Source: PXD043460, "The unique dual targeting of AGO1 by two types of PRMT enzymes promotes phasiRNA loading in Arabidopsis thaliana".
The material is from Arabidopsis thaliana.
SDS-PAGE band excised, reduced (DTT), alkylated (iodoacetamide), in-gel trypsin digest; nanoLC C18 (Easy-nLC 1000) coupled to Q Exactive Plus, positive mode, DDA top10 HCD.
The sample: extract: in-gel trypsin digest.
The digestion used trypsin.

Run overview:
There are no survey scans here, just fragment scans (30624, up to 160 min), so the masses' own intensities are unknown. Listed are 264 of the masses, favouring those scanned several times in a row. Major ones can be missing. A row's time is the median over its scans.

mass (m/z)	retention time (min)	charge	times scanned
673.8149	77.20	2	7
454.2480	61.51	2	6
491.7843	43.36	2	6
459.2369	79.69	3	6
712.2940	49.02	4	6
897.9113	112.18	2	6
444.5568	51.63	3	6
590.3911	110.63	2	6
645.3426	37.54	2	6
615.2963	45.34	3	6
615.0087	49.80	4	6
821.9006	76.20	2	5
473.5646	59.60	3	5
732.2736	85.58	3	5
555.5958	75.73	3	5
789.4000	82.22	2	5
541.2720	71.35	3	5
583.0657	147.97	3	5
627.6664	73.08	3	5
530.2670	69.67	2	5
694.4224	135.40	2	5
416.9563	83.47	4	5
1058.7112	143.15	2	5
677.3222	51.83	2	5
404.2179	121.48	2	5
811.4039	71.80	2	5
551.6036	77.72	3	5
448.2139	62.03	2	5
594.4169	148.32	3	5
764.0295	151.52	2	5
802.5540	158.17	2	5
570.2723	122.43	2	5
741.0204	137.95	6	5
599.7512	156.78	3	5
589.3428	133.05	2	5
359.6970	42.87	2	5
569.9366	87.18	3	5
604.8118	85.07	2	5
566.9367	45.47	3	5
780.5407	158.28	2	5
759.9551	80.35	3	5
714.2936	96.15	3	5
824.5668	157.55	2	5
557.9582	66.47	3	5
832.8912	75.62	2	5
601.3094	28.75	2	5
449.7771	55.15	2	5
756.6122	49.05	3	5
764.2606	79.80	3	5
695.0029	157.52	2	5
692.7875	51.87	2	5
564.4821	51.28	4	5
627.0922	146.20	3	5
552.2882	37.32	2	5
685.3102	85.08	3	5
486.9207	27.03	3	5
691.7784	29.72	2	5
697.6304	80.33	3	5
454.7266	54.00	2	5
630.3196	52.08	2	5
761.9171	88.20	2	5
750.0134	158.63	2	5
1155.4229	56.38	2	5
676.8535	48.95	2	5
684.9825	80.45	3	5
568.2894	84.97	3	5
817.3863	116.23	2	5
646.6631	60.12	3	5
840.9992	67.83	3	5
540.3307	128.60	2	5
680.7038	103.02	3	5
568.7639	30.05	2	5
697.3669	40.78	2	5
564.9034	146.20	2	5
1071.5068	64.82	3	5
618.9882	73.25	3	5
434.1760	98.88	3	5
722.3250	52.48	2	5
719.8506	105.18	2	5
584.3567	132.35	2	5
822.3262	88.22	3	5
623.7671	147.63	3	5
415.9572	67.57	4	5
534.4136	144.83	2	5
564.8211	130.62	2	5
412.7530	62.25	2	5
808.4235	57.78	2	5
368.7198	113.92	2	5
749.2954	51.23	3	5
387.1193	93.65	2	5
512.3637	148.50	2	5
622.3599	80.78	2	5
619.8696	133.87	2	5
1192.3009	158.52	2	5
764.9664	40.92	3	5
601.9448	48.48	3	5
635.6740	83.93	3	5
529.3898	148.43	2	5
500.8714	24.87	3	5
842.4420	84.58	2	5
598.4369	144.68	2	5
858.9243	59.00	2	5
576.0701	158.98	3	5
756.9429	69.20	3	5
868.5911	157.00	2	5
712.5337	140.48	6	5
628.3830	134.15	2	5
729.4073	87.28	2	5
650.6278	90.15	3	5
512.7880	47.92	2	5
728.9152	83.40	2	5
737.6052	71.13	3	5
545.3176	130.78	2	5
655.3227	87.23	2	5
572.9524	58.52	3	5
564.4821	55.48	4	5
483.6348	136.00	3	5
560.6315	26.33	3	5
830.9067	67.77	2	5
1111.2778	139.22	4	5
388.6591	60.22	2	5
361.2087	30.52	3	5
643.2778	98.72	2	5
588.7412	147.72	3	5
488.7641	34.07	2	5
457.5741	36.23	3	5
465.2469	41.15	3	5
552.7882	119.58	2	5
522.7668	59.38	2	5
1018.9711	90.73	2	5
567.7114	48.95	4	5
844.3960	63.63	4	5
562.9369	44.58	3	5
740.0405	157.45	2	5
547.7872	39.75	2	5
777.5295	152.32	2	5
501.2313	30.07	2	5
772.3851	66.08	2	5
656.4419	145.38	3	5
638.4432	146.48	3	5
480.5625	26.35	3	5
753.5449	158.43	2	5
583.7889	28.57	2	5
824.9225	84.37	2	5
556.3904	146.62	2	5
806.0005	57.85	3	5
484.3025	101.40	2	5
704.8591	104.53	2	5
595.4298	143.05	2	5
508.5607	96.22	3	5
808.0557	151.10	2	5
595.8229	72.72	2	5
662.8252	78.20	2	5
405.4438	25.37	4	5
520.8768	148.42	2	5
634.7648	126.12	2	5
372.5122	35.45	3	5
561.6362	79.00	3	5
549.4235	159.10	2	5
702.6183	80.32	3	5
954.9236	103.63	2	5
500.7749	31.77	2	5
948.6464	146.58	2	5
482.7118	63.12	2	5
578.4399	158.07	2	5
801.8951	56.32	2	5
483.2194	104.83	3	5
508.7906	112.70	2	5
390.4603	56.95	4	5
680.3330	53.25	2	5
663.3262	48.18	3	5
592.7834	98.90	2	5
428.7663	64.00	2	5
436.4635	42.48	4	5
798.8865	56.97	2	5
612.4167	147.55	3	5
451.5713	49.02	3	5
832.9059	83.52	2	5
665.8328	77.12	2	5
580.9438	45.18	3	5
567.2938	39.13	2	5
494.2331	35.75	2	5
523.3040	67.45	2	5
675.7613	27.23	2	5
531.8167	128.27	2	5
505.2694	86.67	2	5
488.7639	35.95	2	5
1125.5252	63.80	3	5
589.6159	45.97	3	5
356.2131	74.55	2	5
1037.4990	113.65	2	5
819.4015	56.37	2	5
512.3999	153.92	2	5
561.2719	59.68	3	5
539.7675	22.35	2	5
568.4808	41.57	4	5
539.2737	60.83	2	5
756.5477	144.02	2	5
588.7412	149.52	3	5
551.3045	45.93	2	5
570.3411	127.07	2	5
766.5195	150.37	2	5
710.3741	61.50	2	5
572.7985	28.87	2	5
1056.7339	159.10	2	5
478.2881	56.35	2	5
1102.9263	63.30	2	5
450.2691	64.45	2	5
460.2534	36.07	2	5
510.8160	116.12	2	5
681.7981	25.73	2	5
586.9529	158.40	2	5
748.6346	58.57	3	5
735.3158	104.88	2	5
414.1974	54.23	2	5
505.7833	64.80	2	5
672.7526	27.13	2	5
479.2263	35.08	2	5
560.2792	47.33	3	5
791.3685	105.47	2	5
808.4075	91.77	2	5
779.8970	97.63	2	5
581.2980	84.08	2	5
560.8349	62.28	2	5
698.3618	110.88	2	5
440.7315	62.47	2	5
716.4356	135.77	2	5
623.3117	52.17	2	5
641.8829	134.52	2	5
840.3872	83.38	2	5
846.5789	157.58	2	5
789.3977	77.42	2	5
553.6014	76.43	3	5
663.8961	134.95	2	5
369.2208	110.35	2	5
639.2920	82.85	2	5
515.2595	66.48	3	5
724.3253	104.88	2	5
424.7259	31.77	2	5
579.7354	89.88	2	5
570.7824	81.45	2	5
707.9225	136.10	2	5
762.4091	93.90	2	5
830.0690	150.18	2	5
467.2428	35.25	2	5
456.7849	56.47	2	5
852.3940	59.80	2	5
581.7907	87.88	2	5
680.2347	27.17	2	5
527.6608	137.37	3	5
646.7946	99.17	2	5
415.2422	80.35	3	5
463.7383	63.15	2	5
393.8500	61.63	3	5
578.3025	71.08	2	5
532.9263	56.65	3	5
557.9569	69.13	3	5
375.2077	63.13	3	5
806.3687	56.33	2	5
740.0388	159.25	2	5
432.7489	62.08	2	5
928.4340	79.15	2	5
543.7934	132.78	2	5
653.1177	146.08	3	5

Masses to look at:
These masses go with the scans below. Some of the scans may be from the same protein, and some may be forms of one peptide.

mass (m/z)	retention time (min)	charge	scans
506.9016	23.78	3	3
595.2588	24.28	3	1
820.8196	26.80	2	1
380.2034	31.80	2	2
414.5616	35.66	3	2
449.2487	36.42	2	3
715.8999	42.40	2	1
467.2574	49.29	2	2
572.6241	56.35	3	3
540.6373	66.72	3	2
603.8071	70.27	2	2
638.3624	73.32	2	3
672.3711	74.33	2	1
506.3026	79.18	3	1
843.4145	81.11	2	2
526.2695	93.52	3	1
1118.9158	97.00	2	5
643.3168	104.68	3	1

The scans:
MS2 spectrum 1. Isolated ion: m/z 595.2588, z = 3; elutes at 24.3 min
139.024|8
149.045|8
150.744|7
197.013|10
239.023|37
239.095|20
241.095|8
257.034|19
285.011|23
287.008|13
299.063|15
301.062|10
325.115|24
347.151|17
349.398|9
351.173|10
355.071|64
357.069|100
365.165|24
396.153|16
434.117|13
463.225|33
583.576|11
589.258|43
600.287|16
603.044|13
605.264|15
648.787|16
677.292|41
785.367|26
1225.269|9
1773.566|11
Suggested sequence: QGSSAGSSSSYGQHGSGSR, fairly confident
What each peak is: 463.225 y5, 589.258 prec-H2O 3+, 600.287 y6, 605.264 y12 2+, 648.787 y13 2+, 677.292 y14 2+, 785.367 y8

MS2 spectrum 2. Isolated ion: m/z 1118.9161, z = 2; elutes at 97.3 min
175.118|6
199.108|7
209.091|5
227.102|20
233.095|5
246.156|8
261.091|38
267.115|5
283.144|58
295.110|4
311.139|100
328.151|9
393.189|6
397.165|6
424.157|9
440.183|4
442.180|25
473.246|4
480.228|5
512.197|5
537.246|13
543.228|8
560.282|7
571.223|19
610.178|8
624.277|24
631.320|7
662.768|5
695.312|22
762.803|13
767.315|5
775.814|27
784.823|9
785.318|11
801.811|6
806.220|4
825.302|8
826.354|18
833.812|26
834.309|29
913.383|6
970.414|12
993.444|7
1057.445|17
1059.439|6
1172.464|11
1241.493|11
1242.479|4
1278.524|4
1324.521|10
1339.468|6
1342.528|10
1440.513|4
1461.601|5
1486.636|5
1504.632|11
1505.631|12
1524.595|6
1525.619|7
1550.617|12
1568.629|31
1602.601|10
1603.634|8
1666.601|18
Suggested sequence: FYMEPETS(+79.97)DSGSMASGSM(+15.99)AR, confident
What each peak is: 175.118 y1, 199.108 internal EP-CO, 209.091 internal EP-H2O, 227.102 internal EP, 233.095 internal ME-CO, 246.156 y2, 261.091 internal ME, 267.115 internal YM-CO, 283.144 a2, 295.110 internal YM, 311.139 b2, 328.151 internal PET, 393.189 y3, 424.157 internal YME, 442.180 b3, 473.246 y5-CH4SO, 480.228 y4, 537.246 y5, 543.228 a4, 560.282 y6-CH4SO, 571.223 b4, 610.178 internal PETS(+79.97)D, 624.277 y6, 631.320 y7-CH4SO, 695.312 y7, 784.823 y16-H3PO4 2+, 785.318 y16-H3PO4 2+ isotope, 801.811 y16-CH4SO 2+, 825.302 y16-NH3 2+, 826.354 y8, 833.812 y16 2+, 834.309 y16 2+ isotope, 913.383 y9, 970.414 y10, 993.444 y11-CH4SO, 1057.445 y11, 1172.464 y12, 1241.493 y13-H3PO4, 1339.468 y13, 1342.528 y14-H3PO4, 1440.513 y14, 1568.629 y16-H3PO4, 1602.601 b15-H3PO4, 1666.601 y16

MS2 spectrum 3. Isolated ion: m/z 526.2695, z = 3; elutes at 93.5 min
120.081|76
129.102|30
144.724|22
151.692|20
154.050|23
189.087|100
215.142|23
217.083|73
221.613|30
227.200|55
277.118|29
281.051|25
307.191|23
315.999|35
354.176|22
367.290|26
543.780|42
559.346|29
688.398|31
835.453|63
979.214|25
Suggested sequence: FERGEKITHSEDK at M+1, doubtful
What each peak is: 120.081 F immonium, 129.102 y1-H2O, 277.118 b2, 543.780 y9 2+

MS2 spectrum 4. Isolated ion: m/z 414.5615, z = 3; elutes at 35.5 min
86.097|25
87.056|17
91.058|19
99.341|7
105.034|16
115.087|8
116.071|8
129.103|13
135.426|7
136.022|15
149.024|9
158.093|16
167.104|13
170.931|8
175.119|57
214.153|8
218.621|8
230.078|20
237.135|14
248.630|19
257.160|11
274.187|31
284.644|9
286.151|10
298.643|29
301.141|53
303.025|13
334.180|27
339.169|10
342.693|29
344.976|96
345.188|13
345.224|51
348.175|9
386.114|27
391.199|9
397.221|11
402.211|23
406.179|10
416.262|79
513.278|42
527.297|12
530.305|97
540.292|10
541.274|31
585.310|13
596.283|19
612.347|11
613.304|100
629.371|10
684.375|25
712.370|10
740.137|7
Suggested sequence: STRGPNVNAAVR, confident
What each peak is: 87.056 N immonium, 158.093 y1-NH3, 175.119 y1, 257.160 y2-NH3, 274.187 y2, 298.643 b6-NH3 2+, 345.188 b3, 345.224 y3, 348.175 b7-NH3 2+, 402.211 b4, 416.262 y4, 513.278 y5-NH3, 527.297 y10 2+, 530.305 y5, 585.310 a6, 596.283 b6-NH3, 612.347 y6-NH3, 613.304 b6, 629.371 y6, 684.375 a7, 712.370 b7

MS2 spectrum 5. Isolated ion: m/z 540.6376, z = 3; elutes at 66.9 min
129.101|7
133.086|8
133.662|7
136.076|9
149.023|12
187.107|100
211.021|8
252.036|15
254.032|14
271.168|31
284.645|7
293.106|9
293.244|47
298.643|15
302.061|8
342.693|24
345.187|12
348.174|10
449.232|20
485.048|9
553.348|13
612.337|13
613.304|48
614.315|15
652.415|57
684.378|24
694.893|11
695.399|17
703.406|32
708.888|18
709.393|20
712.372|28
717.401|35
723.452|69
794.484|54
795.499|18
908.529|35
Relative to scan 4, this peptide measures about 378.23 Da heavier. Recurring here: scan 4's b3, b6 and b7. Shifted by that mass: scan 4's y1 to 553.348 (y5 here), y2 to 652.415 (y6 here), y3 to 723.452 (y7 here), y4 to 794.484 (y8 here), y5 to 908.529 (y9 here).
Suggested sequence: STRGPNVNAAVRPLPA, confident
What each peak is: 187.107 y2, 298.643 b6-NH3 2+, 345.187 b3, 348.174 b7-NH3 2+, 449.232 b9 2+, 553.348 y5, 612.337 b12 2+, 613.304 b6, 652.415 y6, 684.378 a7, 708.888 b14-NH3 2+, 709.393 b14-NH3 2+ isotope, 712.372 b7, 717.401 b14 2+, 723.452 y7, 794.484 y8, 908.529 y9

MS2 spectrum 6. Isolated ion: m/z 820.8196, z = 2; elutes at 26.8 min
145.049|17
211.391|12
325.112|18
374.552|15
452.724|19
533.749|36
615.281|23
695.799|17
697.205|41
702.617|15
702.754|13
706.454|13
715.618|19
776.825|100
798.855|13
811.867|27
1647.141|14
Suggested sequence: not identified

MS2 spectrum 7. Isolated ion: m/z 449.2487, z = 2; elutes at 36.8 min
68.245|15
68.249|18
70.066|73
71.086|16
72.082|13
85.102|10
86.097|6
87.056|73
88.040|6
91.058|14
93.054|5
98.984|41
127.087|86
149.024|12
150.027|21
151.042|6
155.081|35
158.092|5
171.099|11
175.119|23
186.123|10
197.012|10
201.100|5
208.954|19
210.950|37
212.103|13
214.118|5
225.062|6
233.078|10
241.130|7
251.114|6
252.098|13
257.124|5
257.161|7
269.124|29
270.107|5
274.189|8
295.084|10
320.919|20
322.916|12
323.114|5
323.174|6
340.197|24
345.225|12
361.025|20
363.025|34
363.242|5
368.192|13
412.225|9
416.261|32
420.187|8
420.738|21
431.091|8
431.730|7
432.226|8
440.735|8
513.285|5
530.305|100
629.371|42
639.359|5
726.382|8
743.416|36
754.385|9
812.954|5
Compared with scan 4, the neutral mass is about 344.18 Da lighter. Shared peaks include that scan's y1, y2, y3, y4, y5 and y6. Shifted by that mass: that scan's b6 to 269.124 (b3 here), b7 to 368.192 (b4 here).
Suggested sequence: GPNVNAAVR, confident
What each peak is: 70.066 P immonium, 72.082 V immonium, 87.056 N immonium, 127.087 a2, 155.081 b2, 158.092 y1-NH3, 175.119 y1, 186.123 internal NV-CO, 212.103 internal PN, 214.118 internal NV, 241.130 a3, 251.114 b3-H2O, 252.098 b3-NH3, 257.124 internal NAA, 257.161 y2-NH3, 269.124 b3, 274.189 y2, 340.197 a4, 345.225 y3, 368.192 b4, 412.225 y8-NH3 2+, 416.261 y4, 420.738 y8 2+, 440.735 prec-NH3 2+, 530.305 y5, 629.371 y6, 726.382 y7-NH3, 743.416 y7

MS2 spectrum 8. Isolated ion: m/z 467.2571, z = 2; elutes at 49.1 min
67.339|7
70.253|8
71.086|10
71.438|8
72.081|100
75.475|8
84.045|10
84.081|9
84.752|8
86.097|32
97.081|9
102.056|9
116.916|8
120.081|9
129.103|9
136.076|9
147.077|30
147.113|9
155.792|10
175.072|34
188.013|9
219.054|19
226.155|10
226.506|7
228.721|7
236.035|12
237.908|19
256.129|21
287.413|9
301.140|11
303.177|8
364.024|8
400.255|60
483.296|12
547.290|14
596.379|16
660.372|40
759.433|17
Suggested sequence: SSVLM(+15.99)PGVK, confident
What each peak is: 72.081 V immonium, 84.081 K-NH3 immonium, 86.097 L/I immonium, 129.103 y1-H2O, 147.077 a2, 147.113 y1, 175.072 b2, 256.129 b3-H2O, 400.255 y4, 483.296 y5-CH4SO, 547.290 y5, 596.379 y6-CH4SO, 660.372 y6, 759.433 y7

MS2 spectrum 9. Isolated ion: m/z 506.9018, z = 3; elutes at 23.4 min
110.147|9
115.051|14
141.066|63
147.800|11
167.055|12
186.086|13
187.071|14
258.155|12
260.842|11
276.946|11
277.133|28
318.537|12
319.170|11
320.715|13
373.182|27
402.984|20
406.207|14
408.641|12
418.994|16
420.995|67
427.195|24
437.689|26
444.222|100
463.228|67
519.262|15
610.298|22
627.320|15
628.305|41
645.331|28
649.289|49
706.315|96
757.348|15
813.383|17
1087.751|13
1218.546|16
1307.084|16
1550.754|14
Suggested sequence: unidentified

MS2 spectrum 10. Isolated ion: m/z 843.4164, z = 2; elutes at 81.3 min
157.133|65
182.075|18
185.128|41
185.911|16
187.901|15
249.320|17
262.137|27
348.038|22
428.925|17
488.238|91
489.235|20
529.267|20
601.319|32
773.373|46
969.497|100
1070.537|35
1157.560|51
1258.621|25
Suggested sequence: ALENTSTPVGDLPEDK, confident
What each peak is: 157.133 a2, 185.128 b2, 262.137 y2, 488.238 y4, 529.267 b5, 601.319 y5, 773.373 y7, 969.497 y9, 1070.537 y10, 1157.560 y11, 1258.621 y12

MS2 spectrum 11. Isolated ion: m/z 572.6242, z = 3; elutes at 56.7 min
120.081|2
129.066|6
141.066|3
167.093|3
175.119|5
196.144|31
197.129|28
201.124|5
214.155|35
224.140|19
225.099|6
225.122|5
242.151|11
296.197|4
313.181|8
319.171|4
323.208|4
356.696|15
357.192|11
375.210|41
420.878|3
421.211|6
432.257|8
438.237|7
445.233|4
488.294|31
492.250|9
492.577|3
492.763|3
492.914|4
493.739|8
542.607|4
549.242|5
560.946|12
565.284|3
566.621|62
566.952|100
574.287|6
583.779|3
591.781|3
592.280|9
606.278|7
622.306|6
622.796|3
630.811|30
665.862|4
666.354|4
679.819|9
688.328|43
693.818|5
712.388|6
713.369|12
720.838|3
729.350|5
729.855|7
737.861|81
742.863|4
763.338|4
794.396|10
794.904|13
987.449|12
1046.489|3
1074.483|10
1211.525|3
Suggested sequence: not identified

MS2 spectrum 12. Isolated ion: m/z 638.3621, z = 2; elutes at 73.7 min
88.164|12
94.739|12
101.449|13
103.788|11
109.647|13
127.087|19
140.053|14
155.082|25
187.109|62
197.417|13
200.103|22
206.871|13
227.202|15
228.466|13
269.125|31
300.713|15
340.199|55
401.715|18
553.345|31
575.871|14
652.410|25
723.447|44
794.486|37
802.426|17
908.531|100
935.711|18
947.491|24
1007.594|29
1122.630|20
Against scan 5, the neutral mass is about 344.18 Da lighter. Recurring here: scan 5's y2, y5, y6, y7, y8 and y9. Moved by the same mass: that scan's b6 to 269.125 (b3 here).
Suggested sequence: GPNVNAAVRPLPA, confident
What each peak is: 127.087 a2, 155.082 b2, 187.109 y2, 269.125 b3, 553.345 y5, 652.410 y6, 723.447 y7, 794.486 y8, 908.531 y9, 1007.594 y10

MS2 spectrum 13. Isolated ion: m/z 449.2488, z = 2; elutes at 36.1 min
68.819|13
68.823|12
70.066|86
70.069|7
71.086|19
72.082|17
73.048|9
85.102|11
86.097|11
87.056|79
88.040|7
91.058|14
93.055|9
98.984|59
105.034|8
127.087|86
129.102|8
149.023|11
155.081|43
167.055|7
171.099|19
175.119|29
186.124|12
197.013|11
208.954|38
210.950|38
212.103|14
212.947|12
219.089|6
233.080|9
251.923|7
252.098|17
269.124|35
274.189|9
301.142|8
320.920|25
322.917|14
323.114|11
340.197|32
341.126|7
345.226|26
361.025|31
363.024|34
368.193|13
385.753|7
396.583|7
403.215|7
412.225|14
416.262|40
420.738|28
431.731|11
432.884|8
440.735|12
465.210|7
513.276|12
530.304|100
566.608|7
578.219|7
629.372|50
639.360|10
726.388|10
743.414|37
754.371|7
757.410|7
The same precursor as scan 7. Recurring here: scan 7's y1, y2, y3, y4, y5, y6, y7 and y8 2+.
Suggested sequence: GPNVNAAVR, confident
What each peak is: 70.066 P immonium, 72.082 V immonium, 87.056 N immonium, 127.087 a2, 155.081 b2, 175.119 y1, 212.103 internal PN, 252.098 b3-NH3, 269.124 b3, 274.189 y2, 340.197 a4, 345.226 y3, 368.193 b4, 412.225 y8-NH3 2+, 416.262 y4, 420.738 y8 2+, 440.735 prec-NH3 2+, 465.210 b5-NH3, 513.276 y5-NH3, 530.304 y5, 629.372 y6, 726.388 y7-NH3, 743.414 y7

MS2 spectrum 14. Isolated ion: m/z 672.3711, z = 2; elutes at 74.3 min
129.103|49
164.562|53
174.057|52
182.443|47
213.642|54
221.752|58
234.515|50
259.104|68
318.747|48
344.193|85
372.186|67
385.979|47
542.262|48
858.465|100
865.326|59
Suggested sequence: GSNLLVNNDGVLK at M+1, fairly confident
What each peak is: 129.103 y1-H2O, 259.104 b3, 344.193 a4, 372.186 b4, 858.465 y8

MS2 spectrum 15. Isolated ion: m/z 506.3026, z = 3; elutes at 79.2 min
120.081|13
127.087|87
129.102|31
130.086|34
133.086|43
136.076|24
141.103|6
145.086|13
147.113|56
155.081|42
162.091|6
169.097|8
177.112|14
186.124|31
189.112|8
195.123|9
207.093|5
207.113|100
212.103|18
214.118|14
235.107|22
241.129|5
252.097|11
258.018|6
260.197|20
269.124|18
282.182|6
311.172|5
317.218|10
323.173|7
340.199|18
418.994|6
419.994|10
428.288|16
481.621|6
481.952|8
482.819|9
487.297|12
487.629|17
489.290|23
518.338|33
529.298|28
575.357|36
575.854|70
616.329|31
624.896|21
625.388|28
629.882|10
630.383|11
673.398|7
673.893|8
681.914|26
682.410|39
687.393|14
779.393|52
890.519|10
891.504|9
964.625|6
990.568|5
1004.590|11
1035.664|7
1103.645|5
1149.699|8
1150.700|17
Compared with scan 12, the neutral mass is about 241.18 Da heavier. Recurring here: scan 12's b2 and b3. Shifted by that mass: scan 12's y2 to 428.288 (y4 here), y7 to 964.625 (y9 here), y8 to 1035.664 (y10 here), y9 to 1149.699 (y11 here).
Suggested sequence: GPNVNAAVRPLPALK, confident
What each peak is: 127.087 a2, 129.102 y1-H2O, 130.086 y1-NH3, 147.113 y1, 155.081 b2, 241.129 a3, 252.097 b3-NH3, 260.197 y2, 269.124 b3, 282.182 internal LPA, 311.172 internal PNV, 428.288 y4, 482.819 y9 2+, 487.297 y14 3+, 487.629 y14 3+ isotope, 518.338 y10 2+, 575.357 y11 2+, 624.896 y12 2+, 673.398 y13-NH3 2+, 673.893 y13-NH3 2+ isotope, 681.914 y13 2+, 682.410 y13 2+ isotope, 964.625 y9, 1035.664 y10, 1149.699 y11

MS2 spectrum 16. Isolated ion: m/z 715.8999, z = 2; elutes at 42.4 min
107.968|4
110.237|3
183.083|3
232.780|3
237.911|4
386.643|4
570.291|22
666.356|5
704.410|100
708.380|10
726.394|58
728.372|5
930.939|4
Suggested sequence: unknown

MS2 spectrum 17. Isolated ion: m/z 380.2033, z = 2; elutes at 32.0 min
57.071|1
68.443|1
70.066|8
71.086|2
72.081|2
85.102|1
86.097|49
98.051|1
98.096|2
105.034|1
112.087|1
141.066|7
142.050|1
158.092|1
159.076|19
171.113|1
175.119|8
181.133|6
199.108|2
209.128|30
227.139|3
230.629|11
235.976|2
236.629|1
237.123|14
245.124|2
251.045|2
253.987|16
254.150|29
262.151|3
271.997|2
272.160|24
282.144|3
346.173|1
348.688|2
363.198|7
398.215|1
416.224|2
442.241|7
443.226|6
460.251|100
Suggested sequence: GEIPTSR, leaning
What each peak is: 70.066 P immonium, 86.097 L/I immonium, 112.087 R-NH3 immonium, 158.092 y1-NH3, 159.076 a2, 171.113 internal PT-CO, 175.119 y1, 199.108 internal PT, 230.629 y4 2+, 245.124 y2-NH3, 262.151 y2, 272.160 a3, 282.144 b3-H2O, 346.173 y3-NH3, 363.198 y3, 442.241 y4-H2O, 443.226 y4-NH3, 460.251 y4

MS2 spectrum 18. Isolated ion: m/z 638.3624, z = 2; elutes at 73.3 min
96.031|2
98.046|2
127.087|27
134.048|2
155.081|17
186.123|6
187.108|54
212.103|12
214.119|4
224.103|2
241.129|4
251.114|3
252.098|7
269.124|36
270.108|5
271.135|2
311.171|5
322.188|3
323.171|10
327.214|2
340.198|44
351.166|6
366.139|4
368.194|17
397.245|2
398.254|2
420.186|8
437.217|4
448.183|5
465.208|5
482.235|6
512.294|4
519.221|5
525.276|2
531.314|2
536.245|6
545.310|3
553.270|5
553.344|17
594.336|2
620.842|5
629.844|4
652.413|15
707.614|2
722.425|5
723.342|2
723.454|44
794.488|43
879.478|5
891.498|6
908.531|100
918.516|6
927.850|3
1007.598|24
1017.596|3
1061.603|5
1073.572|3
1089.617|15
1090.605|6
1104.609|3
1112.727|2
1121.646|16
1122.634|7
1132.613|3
Same precursor as scan 12 and at about the same time. Shared peaks include that scan's b3, y2, y5, y6, y7, y8, y9 and y10.
Suggested sequence: GPNVNAAVRPLPA, confident
What each peak is: 127.087 a2, 155.081 b2, 186.123 internal NV-CO, 187.108 y2, 212.103 internal PN, 214.119 internal NV, 241.129 a3, 251.114 b3-H2O, 252.098 b3-NH3, 269.124 b3, 311.171 internal PNV, 327.214 internal AVR, 340.198 a4, 351.166 b4-NH3, 368.194 b4, 397.245 y4, 398.254 internal AAVR, 465.208 b5-NH3, 482.235 b5, 525.276 a6, 536.245 b6-NH3, 545.310 b11 2+, 553.270 b6, 553.344 y5, 629.844 prec-NH3 2+, 652.413 y6, 723.454 y7, 794.488 y8, 879.478 b9, 891.498 y9-NH3, 908.531 y9, 1007.598 y10, 1089.617 b11, 1104.609 y11-NH3, 1121.646 y11

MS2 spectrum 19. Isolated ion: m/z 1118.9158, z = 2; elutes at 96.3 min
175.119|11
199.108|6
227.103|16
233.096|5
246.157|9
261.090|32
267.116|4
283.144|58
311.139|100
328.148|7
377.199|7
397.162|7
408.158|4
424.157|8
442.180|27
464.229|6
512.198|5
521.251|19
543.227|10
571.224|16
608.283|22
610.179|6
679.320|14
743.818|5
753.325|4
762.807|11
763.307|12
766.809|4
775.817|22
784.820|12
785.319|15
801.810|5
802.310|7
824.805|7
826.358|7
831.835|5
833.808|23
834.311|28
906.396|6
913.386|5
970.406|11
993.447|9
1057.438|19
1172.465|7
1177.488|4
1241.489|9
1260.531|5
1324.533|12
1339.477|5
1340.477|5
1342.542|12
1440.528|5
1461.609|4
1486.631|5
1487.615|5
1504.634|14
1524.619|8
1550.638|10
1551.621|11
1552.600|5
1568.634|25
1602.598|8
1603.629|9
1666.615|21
Same precursor as scan 2. A modification may sit on another residue here, which would move the fragments between the two sites. The peaks in common include scan 2's y9, y10, y11, y12, y13, y14, y16 and y16 2+.
Suggested sequence: FYMEPETS(+79.97)DSGSM(+15.99)ASGSMAR, confident
What each peak is: 175.119 y1, 199.108 internal EP-CO, 227.103 internal EP, 233.096 internal ME-CO, 246.157 y2, 261.090 internal ME, 283.144 a2, 311.139 b2, 328.148 internal PET, 377.199 y3, 424.157 internal YME, 442.180 b3, 464.229 y4, 521.251 y5, 543.227 a4, 571.224 b4, 608.283 y6, 610.179 internal PETS(+79.97)D, 679.320 y7, 784.820 y16-H3PO4 2+, 785.319 y16-H3PO4 2+ isotope, 801.810 y16-CH4SO 2+, 802.310 y16-CH4SO 2+ isotope, 824.805 y16-H2O 2+, 826.358 y8, 833.808 y16 2+, 834.311 y16 2+ isotope, 913.386 y9, 970.406 y10, 993.447 y11-CH4SO, 1057.438 y11, 1172.465 y12, 1241.489 y13-H3PO4, 1339.477 y13, 1340.477 y13 isotope, 1342.542 y14-H3PO4, 1440.528 y14, 1568.634 y16-H3PO4, 1666.615 y16

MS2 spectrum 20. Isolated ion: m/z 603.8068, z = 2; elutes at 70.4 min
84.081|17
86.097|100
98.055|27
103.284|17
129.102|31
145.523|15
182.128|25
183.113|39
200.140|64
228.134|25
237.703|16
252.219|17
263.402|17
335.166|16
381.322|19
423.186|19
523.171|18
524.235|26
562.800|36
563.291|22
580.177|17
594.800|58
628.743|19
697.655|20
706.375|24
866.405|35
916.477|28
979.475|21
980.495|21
Suggested sequence: QVLDNLTM(+15.99)EK, tentative
What each peak is: 84.081 K-NH3 immonium, 86.097 L/I immonium, 129.102 y1-H2O, 200.140 a2, 228.134 b2, 423.186 y3, 524.235 y4, 594.800 prec-H2O 2+, 866.405 y7, 979.475 y8

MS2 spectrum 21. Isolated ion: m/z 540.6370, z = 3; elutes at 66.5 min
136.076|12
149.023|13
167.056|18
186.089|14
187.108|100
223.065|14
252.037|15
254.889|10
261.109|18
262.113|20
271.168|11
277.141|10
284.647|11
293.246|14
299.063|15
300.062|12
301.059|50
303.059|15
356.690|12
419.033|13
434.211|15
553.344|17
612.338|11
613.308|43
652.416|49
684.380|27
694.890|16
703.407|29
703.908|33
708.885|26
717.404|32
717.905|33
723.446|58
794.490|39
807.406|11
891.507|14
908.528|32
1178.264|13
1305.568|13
The same precursor as scan 5 and at about the same time. The peaks in common include that scan's b12 2+, b14 2+, y2, y5, y6, y7, y8 and y9.
Suggested sequence: STRGPNVNAAVRPLPA, confident
What each peak is: 186.089 internal NA, 187.108 y2, 356.690 b7 2+, 553.344 y5, 612.338 b12 2+, 613.308 b6, 652.416 y6, 708.885 b14-NH3 2+, 717.404 b14 2+, 717.905 b14 2+ isotope, 723.446 y7, 794.490 y8, 891.507 y9-NH3, 908.528 y9

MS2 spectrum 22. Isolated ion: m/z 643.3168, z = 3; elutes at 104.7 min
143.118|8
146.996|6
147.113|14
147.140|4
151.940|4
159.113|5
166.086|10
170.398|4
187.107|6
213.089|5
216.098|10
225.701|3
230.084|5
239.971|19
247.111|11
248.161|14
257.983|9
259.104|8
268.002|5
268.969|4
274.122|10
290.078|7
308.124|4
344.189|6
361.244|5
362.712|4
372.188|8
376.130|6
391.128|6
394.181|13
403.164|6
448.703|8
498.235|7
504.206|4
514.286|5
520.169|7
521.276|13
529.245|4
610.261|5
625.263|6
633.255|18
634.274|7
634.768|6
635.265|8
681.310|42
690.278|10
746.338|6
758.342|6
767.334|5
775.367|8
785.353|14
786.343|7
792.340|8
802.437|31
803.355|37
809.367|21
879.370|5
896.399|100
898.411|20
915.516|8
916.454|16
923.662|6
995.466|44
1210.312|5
Suggested sequence: IC(+57.02)ETELGLISQC(+57.02)C(+57.02)LTK at M+3, confident
What each peak is: 147.113 y1, 216.098 internal SQ, 248.161 y2, 274.122 b2, 290.078 internal C(+57.02)E, 361.244 y3, 376.130 internal SQC(+57.02), 391.128 internal C(+57.02)ET, 403.164 b3, 448.703 y7 2+, 504.206 b4, 520.169 internal C(+57.02)ETE, 521.276 y4, 633.255 b5, 681.310 y5, 746.338 b6, 775.367 a7, 785.353 b7-H2O, 792.340 y6-NH3, 803.355 b7, 809.367 y6, 879.370 y7-NH3, 896.399 y7, 916.454 b8

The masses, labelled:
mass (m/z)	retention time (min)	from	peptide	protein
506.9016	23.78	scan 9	unassigned	-
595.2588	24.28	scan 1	QGSSAGSSSSYGQHGSGSR	HRNR of Homo sapiens, a contaminant
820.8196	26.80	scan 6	unassigned	-
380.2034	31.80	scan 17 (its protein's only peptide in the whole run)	GEIPTSR (uncertain)	EIN2, if the peptide is right (rests on one peptide)
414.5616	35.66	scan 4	STRGPNVNAAVR	AGO1
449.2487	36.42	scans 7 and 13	GPNVNAAVR	AGO1
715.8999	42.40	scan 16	unassigned	-
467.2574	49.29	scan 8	SSVLM(+15.99)PGVK	TPP2
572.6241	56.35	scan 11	unassigned	-
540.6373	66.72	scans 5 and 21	STRGPNVNAAVRPLPA	AGO1
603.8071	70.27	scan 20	QVLDNLTM(+15.99)EK (uncertain)	KRT9 of Homo sapiens (or a close relative), a contaminant, if the peptide is right
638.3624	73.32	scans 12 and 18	GPNVNAAVRPLPA	AGO1
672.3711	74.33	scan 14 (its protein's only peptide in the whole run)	GSNLLVNNDGVLK at M+1	hypothetical protein (A0A7G2E112) (rests on one peptide)
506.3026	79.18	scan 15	GPNVNAAVRPLPALK	AGO1
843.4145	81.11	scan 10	ALENTSTPVGDLPEDK	TPP2
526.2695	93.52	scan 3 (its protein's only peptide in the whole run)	FERGEKITHSEDK at M+1 (only a guess)	KTN80.2, if the peptide is right (rests on one peptide)
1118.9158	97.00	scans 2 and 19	FYMEPETS(+79.97)DSGSMASGSM(+15.99)AR	AGO1
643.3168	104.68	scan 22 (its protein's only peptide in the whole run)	IC(+57.02)ETELGLISQC(+57.02)C(+57.02)LTK at M+3	AGO10 (rests on one peptide)

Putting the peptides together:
- Scans 2, 4, 5, 7, 12, 13, 15, 18, 19 and 21: 6 peptides of Protein argonaute 1 (AGO1, O04379). These scans cover residues 994-1013 and 1021-1038 of its 1048 residues.
- Scans 8 and 10: 2 peptides of Tripeptidyl-peptidase 2 (TPP2, F4JVN6). These scans cover residues 590-605 and 1056-1064 of its 1380 residues.